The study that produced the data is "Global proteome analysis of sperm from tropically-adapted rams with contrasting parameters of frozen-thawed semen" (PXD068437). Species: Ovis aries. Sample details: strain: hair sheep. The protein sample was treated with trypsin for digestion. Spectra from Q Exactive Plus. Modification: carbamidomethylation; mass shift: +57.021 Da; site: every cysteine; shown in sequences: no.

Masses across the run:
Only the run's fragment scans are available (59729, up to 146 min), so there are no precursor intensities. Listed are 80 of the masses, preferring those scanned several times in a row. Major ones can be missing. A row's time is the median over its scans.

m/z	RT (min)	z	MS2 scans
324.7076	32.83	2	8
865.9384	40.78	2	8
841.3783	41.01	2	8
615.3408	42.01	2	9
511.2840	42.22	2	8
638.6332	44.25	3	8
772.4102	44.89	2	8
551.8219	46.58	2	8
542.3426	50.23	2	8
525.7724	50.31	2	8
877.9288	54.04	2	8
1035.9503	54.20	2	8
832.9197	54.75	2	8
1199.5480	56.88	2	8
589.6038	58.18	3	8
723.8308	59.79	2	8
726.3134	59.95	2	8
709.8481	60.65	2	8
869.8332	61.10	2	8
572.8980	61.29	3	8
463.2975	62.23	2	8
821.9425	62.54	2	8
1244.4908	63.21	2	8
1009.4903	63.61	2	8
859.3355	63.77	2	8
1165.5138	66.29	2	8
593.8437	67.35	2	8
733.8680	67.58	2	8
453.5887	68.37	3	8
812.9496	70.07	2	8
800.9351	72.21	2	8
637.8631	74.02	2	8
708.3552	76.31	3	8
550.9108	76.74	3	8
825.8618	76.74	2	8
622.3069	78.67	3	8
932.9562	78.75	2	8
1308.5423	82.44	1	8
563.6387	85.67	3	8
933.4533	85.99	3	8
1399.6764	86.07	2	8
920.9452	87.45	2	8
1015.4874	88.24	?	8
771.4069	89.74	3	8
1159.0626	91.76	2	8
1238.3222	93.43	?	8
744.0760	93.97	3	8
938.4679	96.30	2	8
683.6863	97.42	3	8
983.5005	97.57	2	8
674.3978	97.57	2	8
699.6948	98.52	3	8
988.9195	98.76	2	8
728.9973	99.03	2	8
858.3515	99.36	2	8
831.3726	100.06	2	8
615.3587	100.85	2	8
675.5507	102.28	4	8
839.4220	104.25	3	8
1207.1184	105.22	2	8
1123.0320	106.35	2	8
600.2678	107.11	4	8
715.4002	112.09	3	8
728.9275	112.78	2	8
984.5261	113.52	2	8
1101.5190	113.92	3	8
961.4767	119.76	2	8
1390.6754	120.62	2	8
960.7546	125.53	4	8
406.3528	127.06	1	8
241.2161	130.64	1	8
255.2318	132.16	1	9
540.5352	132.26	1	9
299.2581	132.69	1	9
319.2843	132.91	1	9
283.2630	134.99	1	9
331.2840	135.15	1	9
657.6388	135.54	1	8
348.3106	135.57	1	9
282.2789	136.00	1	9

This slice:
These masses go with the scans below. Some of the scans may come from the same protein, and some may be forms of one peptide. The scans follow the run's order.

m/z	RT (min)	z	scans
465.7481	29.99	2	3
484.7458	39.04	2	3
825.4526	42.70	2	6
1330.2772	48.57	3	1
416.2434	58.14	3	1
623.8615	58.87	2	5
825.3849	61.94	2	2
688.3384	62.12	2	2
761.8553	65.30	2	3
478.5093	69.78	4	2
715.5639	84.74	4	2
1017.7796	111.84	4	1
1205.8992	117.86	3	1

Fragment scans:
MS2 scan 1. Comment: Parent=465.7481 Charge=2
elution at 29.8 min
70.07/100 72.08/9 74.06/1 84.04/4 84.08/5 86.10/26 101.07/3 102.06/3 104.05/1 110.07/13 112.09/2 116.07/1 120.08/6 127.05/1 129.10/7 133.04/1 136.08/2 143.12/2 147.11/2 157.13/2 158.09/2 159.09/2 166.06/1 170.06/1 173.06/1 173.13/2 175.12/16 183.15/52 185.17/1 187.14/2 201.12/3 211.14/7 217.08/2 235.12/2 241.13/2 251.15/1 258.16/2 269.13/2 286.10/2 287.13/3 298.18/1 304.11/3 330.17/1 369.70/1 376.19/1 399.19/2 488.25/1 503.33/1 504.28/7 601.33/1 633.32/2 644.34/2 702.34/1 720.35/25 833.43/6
Annotated peaks: [(70.07, "immonium P"), (84.04, "immonium E-H2O"), (86.10, "immonium L/I"), (102.06, "immonium E"), (112.09, "immonium R-NH3"), (158.09, "y1-NH3"), (173.13, "internal IS-CO"), (175.12, "y1"), (183.15, "a2"), (201.12, "internal IS"), (211.14, "b2"), (217.08, "internal SE"), (286.10, "internal SES-H2O"), (287.13, "y2-NH3"), (298.18, "b3"), (304.11, "internal SES"), (330.17, "internal ISE"), (504.28, "y4"), (633.32, "y5"), (702.34, "y6-H2O"), (720.35, "y6"), (833.43, "y7")]
Candidate: PISESLER 80%
From: Sperm acrosome associated 1 (SPACA1, A0AC11BMB8), if the peptide is right

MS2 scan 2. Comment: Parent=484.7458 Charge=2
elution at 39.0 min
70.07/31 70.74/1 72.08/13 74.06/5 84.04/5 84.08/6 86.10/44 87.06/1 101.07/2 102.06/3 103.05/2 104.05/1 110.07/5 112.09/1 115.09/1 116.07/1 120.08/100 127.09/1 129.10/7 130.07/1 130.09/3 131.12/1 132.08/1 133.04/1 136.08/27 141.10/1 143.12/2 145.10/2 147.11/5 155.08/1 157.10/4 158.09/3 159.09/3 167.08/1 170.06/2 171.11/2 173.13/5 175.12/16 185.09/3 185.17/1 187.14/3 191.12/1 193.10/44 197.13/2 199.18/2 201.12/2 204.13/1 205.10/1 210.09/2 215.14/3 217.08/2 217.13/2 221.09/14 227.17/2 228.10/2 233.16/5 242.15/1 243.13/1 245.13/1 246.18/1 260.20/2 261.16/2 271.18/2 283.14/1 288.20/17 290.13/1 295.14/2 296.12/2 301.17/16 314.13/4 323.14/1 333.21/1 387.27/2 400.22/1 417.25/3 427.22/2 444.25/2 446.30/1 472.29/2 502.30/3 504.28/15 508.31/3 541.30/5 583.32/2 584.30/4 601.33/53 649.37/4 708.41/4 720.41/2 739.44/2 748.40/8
Annotated peaks: [(70.07, "immonium P"), (84.04, "immonium E-H2O"), (86.10, "immonium L/I"), (102.06, "immonium E"), (112.09, "immonium R-NH3"), (120.08, "immonium F"), (136.08, "immonium Y"), (157.10, "internal PS-CO"), (158.09, "y1-NH3"), (167.08, "internal PS-H2O"), (175.12, "y1"), (185.09, "internal PS"), (193.10, "a2"), (215.14, "internal EL-CO"), (217.08, "internal SE"), (217.13, "internal FP-CO"), (221.09, "b2"), (243.13, "internal EL"), (245.13, "internal FP"), (271.18, "y2-NH3"), (288.20, "y2"), (296.12, "internal PSE-H2O"), (301.17, "y5++"), (314.13, "internal PSE"), (400.22, "y3-NH3"), (417.25, "y3"), (427.22, "internal PSEL"), (504.28, "y4"), (583.32, "y5-H2O"), (584.30, "y5-NH3"), (601.33, "y5"), (748.40, "y6")]
Candidate: GYFPSELR 99%
From: IZUMO family member 4 (IZUMO4, A0AC11CFB1)

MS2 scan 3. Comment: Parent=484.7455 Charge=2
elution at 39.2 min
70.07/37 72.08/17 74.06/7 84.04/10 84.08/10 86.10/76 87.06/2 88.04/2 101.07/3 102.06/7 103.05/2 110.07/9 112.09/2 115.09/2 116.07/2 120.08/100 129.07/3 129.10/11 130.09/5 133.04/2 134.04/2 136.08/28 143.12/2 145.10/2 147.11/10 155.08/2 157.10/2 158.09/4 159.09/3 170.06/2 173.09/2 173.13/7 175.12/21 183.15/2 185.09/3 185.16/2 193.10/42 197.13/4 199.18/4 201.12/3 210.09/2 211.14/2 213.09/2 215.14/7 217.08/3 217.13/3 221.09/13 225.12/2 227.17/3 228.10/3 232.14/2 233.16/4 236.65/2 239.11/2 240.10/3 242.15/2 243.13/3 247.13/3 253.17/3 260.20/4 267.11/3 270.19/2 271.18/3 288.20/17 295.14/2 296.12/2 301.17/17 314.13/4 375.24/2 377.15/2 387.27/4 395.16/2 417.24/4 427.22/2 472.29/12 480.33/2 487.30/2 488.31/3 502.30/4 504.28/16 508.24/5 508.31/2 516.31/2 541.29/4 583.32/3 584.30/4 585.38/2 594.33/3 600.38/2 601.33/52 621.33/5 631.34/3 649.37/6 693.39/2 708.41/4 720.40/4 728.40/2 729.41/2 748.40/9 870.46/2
Same precursor as scan 2 and at about the same time. Recurring here: scan 2's b2, y1, y2, y3, y4, y5, y5++ and y6.
Annotated peaks: [(70.07, "immonium P"), (84.04, "immonium E-H2O"), (86.10, "immonium L/I"), (102.06, "immonium E"), (112.09, "immonium R-NH3"), (120.08, "immonium F"), (136.08, "immonium Y"), (157.10, "internal PS-CO"), (158.09, "y1-NH3"), (175.12, "y1"), (185.09, "internal PS"), (193.10, "a2"), (215.14, "internal EL-CO"), (217.08, "internal SE"), (221.09, "b2"), (225.12, "internal EL-H2O"), (243.13, "internal EL"), (270.19, "y2-H2O"), (271.18, "y2-NH3"), (288.20, "y2"), (296.12, "internal PSE-H2O"), (301.17, "y5++"), (314.13, "internal PSE"), (417.24, "y3"), (427.22, "internal PSEL"), (504.28, "y4"), (583.32, "y5-H2O"), (584.30, "y5-NH3"), (601.33, "y5"), (748.40, "y6")]
Candidate: GYFPSELR 99%
From: IZUMO family member 4 (IZUMO4, A0AC11CFB1)

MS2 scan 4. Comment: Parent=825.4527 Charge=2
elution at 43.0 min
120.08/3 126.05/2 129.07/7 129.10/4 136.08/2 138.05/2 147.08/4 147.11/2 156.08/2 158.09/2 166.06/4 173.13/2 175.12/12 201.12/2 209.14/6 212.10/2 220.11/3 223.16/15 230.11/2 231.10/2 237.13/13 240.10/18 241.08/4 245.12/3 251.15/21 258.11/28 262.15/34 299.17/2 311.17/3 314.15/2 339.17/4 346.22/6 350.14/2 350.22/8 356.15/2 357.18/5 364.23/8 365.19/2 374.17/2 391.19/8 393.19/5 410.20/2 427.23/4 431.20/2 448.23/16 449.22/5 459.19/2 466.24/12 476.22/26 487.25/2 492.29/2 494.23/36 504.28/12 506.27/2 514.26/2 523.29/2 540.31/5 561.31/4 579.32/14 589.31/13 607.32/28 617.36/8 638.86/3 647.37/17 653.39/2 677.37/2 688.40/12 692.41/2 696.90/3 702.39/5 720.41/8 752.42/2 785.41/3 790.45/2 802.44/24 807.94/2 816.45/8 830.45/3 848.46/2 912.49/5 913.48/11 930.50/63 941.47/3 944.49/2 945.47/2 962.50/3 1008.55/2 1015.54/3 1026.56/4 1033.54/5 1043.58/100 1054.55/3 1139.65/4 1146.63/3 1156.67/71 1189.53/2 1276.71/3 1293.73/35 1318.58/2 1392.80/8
Annotated peaks: [(158.09, "y1-NH3"), (175.12, "y1"), (209.14, "internal VH-CO"), (223.16, "internal HL-CO"), (230.11, "a2"), (237.13, "internal VH"), (240.10, "b2-H2O"), (241.08, "b2-NH3"), (245.12, "y2-NH3"), (251.15, "internal HL"), (258.11, "b2"), (262.15, "y2"), (299.17, "internal NAI"), (314.15, "internal QNA"), (339.17, "b3-H2O"), (350.22, "internal VHL"), (357.18, "b3"), (364.23, "internal HLI"), (365.19, "internal QVH"), (374.17, "y3-NH3"), (391.19, "y3"), (427.23, "internal IQNA"), (466.24, "a4"), (476.22, "b4-H2O"), (487.25, "y4-NH3"), (492.29, "internal HLIQ"), (494.23, "b4"), (504.28, "y4"), (579.32, "a5"), (589.31, "b5-H2O"), (607.32, "b5"), (617.36, "y5"), (638.86, "y11-NH3++"), (647.37, "y11++"), (688.40, "y6"), (692.41, "a6"), (696.90, "y12++"), (702.39, "b6-H2O"), (720.41, "b6"), (752.42, "y13-NH3++"), (785.41, "y7-NH3"), (802.44, "y7"), (816.45, "prec-H2O++"), (830.45, "b7-H2O"), (848.46, "b7"), (912.49, "y8-H2O"), (913.48, "y8-NH3"), (930.50, "y8"), (944.49, "b8-H2O"), (945.47, "b8-NH3"), (962.50, "b8"), (1015.54, "b9-H2O"), (1026.56, "y9-NH3"), (1033.54, "b9"), (1043.58, "y9"), (1146.63, "b10"), (1156.67, "y10"), (1293.73, "y11"), (1392.80, "y12")]
Candidate: EQVHLIQNAIIESR 99%
From: IZUMO family member 4 (IZUMO4, A0AC11CFB1)

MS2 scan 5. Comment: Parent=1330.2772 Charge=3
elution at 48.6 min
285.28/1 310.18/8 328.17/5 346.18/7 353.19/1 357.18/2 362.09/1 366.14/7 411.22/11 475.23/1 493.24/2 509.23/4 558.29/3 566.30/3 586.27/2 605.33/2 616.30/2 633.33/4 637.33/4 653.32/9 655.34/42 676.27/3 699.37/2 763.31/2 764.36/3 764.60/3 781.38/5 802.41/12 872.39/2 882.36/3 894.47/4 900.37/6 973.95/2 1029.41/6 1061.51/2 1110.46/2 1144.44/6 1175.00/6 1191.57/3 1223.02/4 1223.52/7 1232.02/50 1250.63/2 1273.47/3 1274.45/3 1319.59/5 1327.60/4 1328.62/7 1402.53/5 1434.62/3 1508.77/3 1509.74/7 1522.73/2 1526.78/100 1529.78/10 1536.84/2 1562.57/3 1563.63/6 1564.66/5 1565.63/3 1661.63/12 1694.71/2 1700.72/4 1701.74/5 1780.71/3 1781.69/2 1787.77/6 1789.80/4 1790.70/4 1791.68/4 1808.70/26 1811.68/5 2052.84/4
Annotated peaks: none
Candidate: none found

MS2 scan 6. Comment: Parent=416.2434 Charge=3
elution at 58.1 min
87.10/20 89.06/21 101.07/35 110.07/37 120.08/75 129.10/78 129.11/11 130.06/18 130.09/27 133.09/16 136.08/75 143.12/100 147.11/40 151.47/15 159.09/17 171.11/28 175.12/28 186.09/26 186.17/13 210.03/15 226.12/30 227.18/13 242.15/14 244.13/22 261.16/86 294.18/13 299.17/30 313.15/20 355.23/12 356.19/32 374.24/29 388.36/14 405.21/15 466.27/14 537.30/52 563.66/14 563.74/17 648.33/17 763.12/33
Annotated peaks: [(101.07, "immonium Q"), (129.10, "y1-H2O"), (130.09, "y1-NH3"), (136.08, "immonium Y"), (143.12, "a2"), (147.11, "y1"), (171.11, "b2"), (186.09, "internal QG"), (227.18, "internal LL"), (242.15, "internal LQ"), (244.13, "y2-NH3"), (261.16, "y2"), (299.17, "b3"), (355.23, "internal LLQ"), (356.19, "b4"), (374.24, "y3"), (466.27, "y8-NH3++"), (537.30, "y4"), (648.33, "y5-NH3")]
Candidate: AVQGLLQYINK 99%
From: IZUMO family member 4 (IZUMO4, A0AC11CFB1)

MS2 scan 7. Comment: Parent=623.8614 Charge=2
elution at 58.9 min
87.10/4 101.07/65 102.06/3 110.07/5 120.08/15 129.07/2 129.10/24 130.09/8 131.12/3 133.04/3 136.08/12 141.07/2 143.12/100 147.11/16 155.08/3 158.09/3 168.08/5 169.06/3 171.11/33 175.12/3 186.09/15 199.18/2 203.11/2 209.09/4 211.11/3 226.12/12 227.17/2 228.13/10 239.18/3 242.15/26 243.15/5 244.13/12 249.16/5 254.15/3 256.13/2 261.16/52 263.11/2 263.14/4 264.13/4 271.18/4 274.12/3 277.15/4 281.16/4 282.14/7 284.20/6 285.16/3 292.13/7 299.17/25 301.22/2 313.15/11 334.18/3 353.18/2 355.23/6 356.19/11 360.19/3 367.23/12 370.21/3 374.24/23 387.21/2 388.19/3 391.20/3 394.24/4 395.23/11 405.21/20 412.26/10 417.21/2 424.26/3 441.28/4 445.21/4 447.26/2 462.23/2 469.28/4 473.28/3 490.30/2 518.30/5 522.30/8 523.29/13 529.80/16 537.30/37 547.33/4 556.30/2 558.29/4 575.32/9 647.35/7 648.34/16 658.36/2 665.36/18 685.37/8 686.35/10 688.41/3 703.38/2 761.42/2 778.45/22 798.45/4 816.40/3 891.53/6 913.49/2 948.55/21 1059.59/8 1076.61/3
The same neutral mass as scan 6, at another charge. The peaks in common include that scan's b2, b3, b4, y1, y2, y3 and y4.
Annotated peaks: [(101.07, "immonium Q"), (129.10, "y1-H2O"), (130.09, "y1-NH3"), (136.08, "immonium Y"), (143.12, "a2"), (147.11, "y1"), (158.09, "internal QG-CO"), (171.11, "b2"), (186.09, "internal QG"), (199.18, "internal LL-CO"), (227.17, "internal LL"), (228.13, "internal VQ"), (242.15, "internal LQ"), (243.15, "y2-H2O"), (244.13, "y2-NH3"), (249.16, "internal YI-CO"), (261.16, "y2"), (264.13, "internal QY-CO"), (271.18, "a3"), (277.15, "internal YI"), (281.16, "b3-H2O"), (282.14, "b3-NH3"), (284.20, "internal GLL"), (285.16, "internal VQG"), (292.13, "internal QY"), (299.17, "b3"), (355.23, "internal LLQ"), (356.19, "b4"), (374.24, "y3"), (391.20, "internal YIN"), (405.21, "internal LQY"), (412.26, "internal QGLL"), (441.28, "a5"), (469.28, "b5"), (518.30, "internal LLQY"), (537.30, "y4"), (648.34, "y5-NH3"), (665.36, "y5"), (761.42, "y6-NH3"), (778.45, "y6"), (891.53, "y7"), (948.55, "y8"), (1059.59, "y9-NH3"), (1076.61, "y9")]
Candidate: AVQGLLQYINK 99%
From: IZUMO family member 4 (IZUMO4, A0AC11CFB1)

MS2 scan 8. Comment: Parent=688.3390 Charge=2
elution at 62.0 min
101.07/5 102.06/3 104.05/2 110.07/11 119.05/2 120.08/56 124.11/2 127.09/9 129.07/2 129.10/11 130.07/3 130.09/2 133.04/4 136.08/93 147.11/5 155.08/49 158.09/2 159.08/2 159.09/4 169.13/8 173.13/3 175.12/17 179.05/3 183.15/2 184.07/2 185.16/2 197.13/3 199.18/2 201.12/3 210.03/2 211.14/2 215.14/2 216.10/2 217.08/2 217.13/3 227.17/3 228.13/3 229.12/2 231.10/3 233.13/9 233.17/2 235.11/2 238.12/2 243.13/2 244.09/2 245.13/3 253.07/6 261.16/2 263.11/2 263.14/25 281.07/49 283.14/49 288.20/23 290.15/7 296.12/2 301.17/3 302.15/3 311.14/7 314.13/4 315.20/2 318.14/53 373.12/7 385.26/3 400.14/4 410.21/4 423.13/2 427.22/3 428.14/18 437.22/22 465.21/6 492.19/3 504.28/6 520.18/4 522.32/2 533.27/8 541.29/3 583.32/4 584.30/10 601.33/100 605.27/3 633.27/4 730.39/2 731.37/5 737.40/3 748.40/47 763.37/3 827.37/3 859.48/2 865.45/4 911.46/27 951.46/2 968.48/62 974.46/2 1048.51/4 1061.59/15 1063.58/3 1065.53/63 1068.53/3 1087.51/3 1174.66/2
Compared with scan 2, the neutral mass is about 407.19 Da heavier. The peaks in common include scan 2's y1, y2, y4, y5, y5++ and y6.
Annotated peaks: [(102.06, "immonium E"), (120.08, "immonium F"), (127.09, "internal PG-CO"), (136.08, "immonium Y"), (155.08, "internal PG"), (158.09, "y1-NH3"), (175.12, "y1"), (215.14, "internal EL-CO"), (217.08, "internal SE"), (217.13, "internal FP-CO"), (243.13, "internal EL"), (245.13, "internal FP"), (283.14, "a2"), (288.20, "y2"), (296.12, "internal PSE-H2O"), (301.17, "y5++"), (302.15, "internal FPG"), (311.14, "b2"), (314.13, "internal PSE"), (318.14, "internal PGY"), (427.22, "internal PSEL"), (437.22, "a4"), (465.21, "b4"), (504.28, "y4"), (533.27, "y9++"), (583.32, "y5-H2O"), (584.30, "y5-NH3"), (601.33, "y5"), (730.39, "y6-H2O"), (731.37, "y6-NH3"), (748.40, "y6"), (911.46, "y7"), (951.46, "y8-NH3"), (968.48, "y8"), (1048.51, "y9-NH3"), (1065.53, "y9")]
Candidate: YFPGYFPSELR 99%
From: IZUMO family member 4 (IZUMO4, A0AC11CFB1)

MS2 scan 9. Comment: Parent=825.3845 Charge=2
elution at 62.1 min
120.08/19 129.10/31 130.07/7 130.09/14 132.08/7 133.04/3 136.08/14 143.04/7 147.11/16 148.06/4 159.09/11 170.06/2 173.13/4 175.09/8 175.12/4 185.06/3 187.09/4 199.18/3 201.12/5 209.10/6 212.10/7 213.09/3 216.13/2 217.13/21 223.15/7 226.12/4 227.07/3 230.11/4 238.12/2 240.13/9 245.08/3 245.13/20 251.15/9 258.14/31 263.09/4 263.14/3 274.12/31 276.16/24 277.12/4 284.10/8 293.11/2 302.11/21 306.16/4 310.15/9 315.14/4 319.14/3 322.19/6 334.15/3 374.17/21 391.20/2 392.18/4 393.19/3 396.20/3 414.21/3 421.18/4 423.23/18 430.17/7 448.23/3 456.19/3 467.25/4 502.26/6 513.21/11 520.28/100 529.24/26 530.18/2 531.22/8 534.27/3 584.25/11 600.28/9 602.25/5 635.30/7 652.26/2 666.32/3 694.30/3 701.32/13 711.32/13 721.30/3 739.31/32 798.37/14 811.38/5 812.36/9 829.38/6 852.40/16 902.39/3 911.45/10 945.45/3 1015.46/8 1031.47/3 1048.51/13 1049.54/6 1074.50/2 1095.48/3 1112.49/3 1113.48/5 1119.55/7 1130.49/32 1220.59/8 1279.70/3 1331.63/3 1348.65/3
Annotated peaks: none
Candidate: not identified

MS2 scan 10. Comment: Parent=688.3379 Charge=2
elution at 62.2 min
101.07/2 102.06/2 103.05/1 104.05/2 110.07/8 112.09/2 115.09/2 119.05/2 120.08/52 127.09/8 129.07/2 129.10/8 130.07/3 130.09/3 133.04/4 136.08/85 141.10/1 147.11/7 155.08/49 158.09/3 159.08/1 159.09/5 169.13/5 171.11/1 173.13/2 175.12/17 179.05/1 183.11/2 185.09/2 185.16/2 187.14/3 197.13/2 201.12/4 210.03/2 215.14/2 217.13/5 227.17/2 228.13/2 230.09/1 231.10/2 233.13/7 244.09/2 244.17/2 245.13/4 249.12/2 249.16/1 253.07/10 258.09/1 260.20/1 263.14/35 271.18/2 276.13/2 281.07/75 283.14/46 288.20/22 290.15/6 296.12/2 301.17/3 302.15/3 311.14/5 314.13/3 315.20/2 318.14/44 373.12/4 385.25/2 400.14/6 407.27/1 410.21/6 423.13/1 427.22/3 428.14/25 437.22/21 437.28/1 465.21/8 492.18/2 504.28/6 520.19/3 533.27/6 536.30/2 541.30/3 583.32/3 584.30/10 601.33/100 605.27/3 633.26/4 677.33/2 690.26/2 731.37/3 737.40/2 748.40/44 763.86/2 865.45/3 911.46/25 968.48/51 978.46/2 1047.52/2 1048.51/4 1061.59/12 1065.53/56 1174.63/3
The same precursor as scan 8 and at about the same time. Shared peaks include that scan's y4, y5, y5++, y6, y7, y8, y9 and y9++.
Annotated peaks: [(102.06, "immonium E"), (112.09, "immonium R-NH3"), (120.08, "immonium F"), (127.09, "internal PG-CO"), (136.08, "immonium Y"), (155.08, "internal PG"), (158.09, "y1-NH3"), (175.12, "y1"), (185.09, "internal PS"), (217.13, "internal FP-CO"), (245.13, "internal FP"), (271.18, "y2-NH3"), (283.14, "a2"), (288.20, "y2"), (296.12, "internal PSE-H2O"), (301.17, "y5++"), (302.15, "internal FPG"), (311.14, "b2"), (314.13, "internal PSE"), (318.14, "internal PGY"), (427.22, "internal PSEL"), (437.22, "a4"), (465.21, "b4"), (504.28, "y4"), (533.27, "y9++"), (583.32, "y5-H2O"), (584.30, "y5-NH3"), (601.33, "y5"), (731.37, "y6-NH3"), (748.40, "y6"), (911.46, "y7"), (968.48, "y8"), (1047.52, "y9-H2O"), (1048.51, "y9-NH3"), (1065.53, "y9")]
Candidate: YFPGYFPSELR 99%
From: IZUMO family member 4 (IZUMO4, A0AC11CFB1)

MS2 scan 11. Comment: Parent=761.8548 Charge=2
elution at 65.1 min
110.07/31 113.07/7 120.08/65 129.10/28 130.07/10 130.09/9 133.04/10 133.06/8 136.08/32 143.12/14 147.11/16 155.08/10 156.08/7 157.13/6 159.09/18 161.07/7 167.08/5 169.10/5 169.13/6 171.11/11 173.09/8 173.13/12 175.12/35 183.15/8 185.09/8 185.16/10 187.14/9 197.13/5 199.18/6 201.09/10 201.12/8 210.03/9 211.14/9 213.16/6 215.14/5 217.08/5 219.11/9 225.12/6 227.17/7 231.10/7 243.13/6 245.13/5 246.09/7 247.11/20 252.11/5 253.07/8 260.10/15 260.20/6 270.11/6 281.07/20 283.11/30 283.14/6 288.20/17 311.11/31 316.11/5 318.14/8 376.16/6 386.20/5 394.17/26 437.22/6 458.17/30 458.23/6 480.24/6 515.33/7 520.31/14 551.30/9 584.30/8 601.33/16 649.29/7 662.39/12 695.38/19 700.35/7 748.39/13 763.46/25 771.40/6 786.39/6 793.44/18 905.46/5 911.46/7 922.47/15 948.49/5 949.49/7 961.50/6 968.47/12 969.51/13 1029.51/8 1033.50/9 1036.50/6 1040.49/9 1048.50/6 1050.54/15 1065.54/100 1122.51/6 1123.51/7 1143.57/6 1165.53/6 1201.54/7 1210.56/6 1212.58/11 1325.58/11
Relative to scan 8, this peptide measures about 147.03 Da heavier. Recurring here: that scan's y1, y2, y5, y6, y7, y8 and y9. Moved by the same mass: that scan's b2 to 458.17 (b3 here).
Annotated peaks: [(120.08, "immonium F"), (136.08, "immonium Y"), (175.12, "y1"), (247.11, "b2-CH4SO"), (283.11, "a2"), (288.20, "y2"), (311.11, "b2"), (318.14, "internal PGY"), (394.17, "b3-CH4SO"), (458.17, "b3"), (584.30, "y5-NH3"), (601.33, "y5"), (649.29, "internal PGYFPS"), (748.39, "y6"), (911.46, "y7"), (968.47, "y8"), (1048.50, "y9-NH3"), (1065.54, "y9")]
Candidate: M[+15.9949]YFPGYFPSELR 99%
From: IZUMO family member 4 (IZUMO4, A0AC11CFB1)

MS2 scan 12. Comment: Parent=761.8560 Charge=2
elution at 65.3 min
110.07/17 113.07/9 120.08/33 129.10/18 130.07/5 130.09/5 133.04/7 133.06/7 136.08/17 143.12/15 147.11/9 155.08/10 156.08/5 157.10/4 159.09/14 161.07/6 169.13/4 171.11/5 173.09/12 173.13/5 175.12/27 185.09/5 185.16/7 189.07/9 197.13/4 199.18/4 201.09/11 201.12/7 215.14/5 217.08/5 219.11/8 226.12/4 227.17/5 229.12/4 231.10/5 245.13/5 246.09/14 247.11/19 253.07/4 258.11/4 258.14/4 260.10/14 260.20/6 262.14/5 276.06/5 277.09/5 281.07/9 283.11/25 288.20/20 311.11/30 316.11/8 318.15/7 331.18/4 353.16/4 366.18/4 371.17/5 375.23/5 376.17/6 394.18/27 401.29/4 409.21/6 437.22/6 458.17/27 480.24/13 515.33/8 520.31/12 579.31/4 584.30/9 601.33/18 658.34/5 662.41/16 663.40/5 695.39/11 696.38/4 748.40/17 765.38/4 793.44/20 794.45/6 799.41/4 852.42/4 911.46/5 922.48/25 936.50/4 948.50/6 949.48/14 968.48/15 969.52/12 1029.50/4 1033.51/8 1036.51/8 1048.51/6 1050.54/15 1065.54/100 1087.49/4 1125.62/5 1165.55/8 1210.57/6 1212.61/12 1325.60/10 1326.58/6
Same precursor as scan 11 and at about the same time. Recurring here: that scan's b3, y1, y2, y5, y6, y7, y8 and y9.
Annotated peaks: [(120.08, "immonium F"), (136.08, "immonium Y"), (175.12, "y1"), (247.11, "b2-CH4SO"), (283.11, "a2"), (288.20, "y2"), (311.11, "b2"), (318.15, "internal PGY"), (394.18, "b3-CH4SO"), (458.17, "b3"), (584.30, "y5-NH3"), (601.33, "y5"), (748.40, "y6"), (911.46, "y7"), (968.48, "y8"), (1048.51, "y9-NH3"), (1065.54, "y9"), (1212.61, "y10")]
Candidate: M[+15.9949]YFPGYFPSELR 99%
From: IZUMO family member 4 (IZUMO4, A0AC11CFB1)
Probably mixed in: GMGIESPSWVAFDK, 2+, precursor 762.36. Ions: y1 147.11, b2 189.07, b3 246.09, y2 262.14, y4 480.24, y5 579.31, y7 852.42, y8 949.48, y9 1036.51, y10 1165.55

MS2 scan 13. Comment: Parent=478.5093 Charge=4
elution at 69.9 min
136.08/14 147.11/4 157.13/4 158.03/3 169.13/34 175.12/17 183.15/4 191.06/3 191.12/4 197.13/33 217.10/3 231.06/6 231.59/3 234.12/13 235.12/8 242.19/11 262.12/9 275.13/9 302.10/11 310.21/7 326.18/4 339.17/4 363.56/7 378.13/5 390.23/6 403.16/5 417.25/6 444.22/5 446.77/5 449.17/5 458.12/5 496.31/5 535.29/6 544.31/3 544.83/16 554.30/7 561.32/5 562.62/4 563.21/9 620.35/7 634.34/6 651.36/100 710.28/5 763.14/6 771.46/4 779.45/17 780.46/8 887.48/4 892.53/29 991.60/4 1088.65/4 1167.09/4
Annotated peaks: [(169.13, "internal PV-CO"), (175.12, "y1"), (197.13, "internal PV"), (231.06, "internal DD"), (234.12, "a2"), (235.12, "internal PH"), (242.19, "internal LK"), (262.12, "b2"), (302.10, "internal DDA"), (310.21, "internal LPV"), (326.18, "y5++"), (363.56, "y9+++"), (378.13, "internal FDD"), (390.23, "y6++"), (417.25, "y3"), (446.77, "y7++"), (449.17, "internal FDDA"), (496.31, "y8++"), (544.83, "y9++"), (554.30, "y4"), (563.21, "b5"), (634.34, "y5-NH3"), (651.36, "y5"), (710.28, "b6"), (779.45, "y6"), (892.53, "y7"), (991.60, "y8"), (1088.65, "y9")]
Candidate: NFDDAFLPVLKPHLER 99%
From: Proteasome activator complex subunit 4 (JEQ12_013959, A0A836AJ96)

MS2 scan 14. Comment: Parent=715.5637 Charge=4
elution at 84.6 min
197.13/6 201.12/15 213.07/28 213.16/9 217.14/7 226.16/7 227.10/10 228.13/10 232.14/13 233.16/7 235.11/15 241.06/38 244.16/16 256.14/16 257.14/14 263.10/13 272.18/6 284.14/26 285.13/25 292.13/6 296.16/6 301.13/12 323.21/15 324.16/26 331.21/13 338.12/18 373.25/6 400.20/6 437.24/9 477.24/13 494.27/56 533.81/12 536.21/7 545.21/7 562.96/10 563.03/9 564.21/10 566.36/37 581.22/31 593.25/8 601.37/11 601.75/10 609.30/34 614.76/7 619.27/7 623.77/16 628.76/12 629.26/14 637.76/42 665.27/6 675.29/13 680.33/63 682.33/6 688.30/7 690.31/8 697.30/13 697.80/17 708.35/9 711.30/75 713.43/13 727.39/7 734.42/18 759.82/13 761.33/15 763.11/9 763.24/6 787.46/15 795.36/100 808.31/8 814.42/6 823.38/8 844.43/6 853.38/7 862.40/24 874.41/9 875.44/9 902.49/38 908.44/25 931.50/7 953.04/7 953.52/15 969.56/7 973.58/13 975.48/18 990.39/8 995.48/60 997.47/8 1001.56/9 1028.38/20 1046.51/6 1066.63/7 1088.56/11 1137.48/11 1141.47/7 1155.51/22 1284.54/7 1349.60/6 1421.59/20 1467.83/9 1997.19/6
Annotated peaks: none
Candidate: unassigned

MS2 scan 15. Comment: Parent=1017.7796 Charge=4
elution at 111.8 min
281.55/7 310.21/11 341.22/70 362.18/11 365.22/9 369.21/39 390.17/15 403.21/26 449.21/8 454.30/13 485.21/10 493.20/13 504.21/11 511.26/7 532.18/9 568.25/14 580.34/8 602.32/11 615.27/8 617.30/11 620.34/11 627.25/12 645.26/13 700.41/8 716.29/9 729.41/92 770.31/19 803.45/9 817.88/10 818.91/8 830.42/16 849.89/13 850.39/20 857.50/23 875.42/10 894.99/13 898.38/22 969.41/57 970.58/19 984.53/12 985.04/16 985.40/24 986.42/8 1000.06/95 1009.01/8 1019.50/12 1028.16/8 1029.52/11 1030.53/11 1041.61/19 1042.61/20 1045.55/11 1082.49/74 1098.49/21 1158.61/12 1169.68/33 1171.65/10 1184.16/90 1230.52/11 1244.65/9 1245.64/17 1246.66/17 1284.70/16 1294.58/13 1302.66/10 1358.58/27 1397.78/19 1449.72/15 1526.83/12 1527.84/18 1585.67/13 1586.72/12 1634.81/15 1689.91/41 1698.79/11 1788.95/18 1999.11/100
Annotated peaks: none
Candidate: no peptide assigned

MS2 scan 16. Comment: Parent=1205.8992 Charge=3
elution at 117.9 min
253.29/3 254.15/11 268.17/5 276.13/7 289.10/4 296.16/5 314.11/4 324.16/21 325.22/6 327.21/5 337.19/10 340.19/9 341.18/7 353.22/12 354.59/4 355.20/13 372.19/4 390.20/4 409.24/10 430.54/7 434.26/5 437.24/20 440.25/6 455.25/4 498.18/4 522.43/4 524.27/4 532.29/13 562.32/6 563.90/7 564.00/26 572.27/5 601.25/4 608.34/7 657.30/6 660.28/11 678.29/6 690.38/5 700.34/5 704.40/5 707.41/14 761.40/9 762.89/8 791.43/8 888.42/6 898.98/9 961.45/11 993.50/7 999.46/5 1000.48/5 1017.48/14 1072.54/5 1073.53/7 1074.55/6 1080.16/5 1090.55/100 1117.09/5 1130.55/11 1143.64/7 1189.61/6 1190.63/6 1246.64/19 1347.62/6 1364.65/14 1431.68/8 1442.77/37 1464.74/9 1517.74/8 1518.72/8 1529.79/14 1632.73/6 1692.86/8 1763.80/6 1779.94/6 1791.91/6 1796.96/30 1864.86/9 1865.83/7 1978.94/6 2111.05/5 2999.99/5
Annotated peaks: [(314.11, "b3-H2O"), (700.34, "b7-H2O"), (1074.55, "y8"), (1517.74, "y12"), (1763.80, "y14"), (1864.86, "y15")]
Candidate: EMAATTLSGLLQCNFLTMDSPMQIHFEQLCK selected as M+1 55%
From: Proteasome activator complex subunit 4 (JEQ12_013959, A0A836AJ96), if the peptide is right

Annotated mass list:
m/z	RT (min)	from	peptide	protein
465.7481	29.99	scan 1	PISESLER (uncertain)	SPACA1, if the peptide is right
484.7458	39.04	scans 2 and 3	GYFPSELR	IZUMO4
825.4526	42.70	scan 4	EQVHLIQNAIIESR	IZUMO4
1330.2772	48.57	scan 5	not assigned	-
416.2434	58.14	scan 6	AVQGLLQYINK	IZUMO4
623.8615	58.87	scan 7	AVQGLLQYINK	IZUMO4
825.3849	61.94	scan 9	not assigned	-
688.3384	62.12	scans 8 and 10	YFPGYFPSELR	IZUMO4
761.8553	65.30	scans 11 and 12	M[+15.9949]YFPGYFPSELR	IZUMO4
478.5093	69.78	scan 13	NFDDAFLPVLKPHLER	Proteasome activator complex subunit 4 (A0A836AJ96)
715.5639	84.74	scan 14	not assigned	-
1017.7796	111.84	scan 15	not assigned	-
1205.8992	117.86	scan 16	EMAATTLSGLLQCNFLTMDSPMQIHFEQLCK selected as M+1 (uncertain)	Proteasome activator complex subunit 4 (A0A836AJ96), if the peptide is right

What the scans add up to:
- Scans 2, 3, 4, 6, 7, 8, 10, 11 and 12: 5 peptides of IZUMO family member 4 (IZUMO4, A0AC11CFB1). These scans cover residues 95-106, 111-124 and 165-175 of its 213 residues.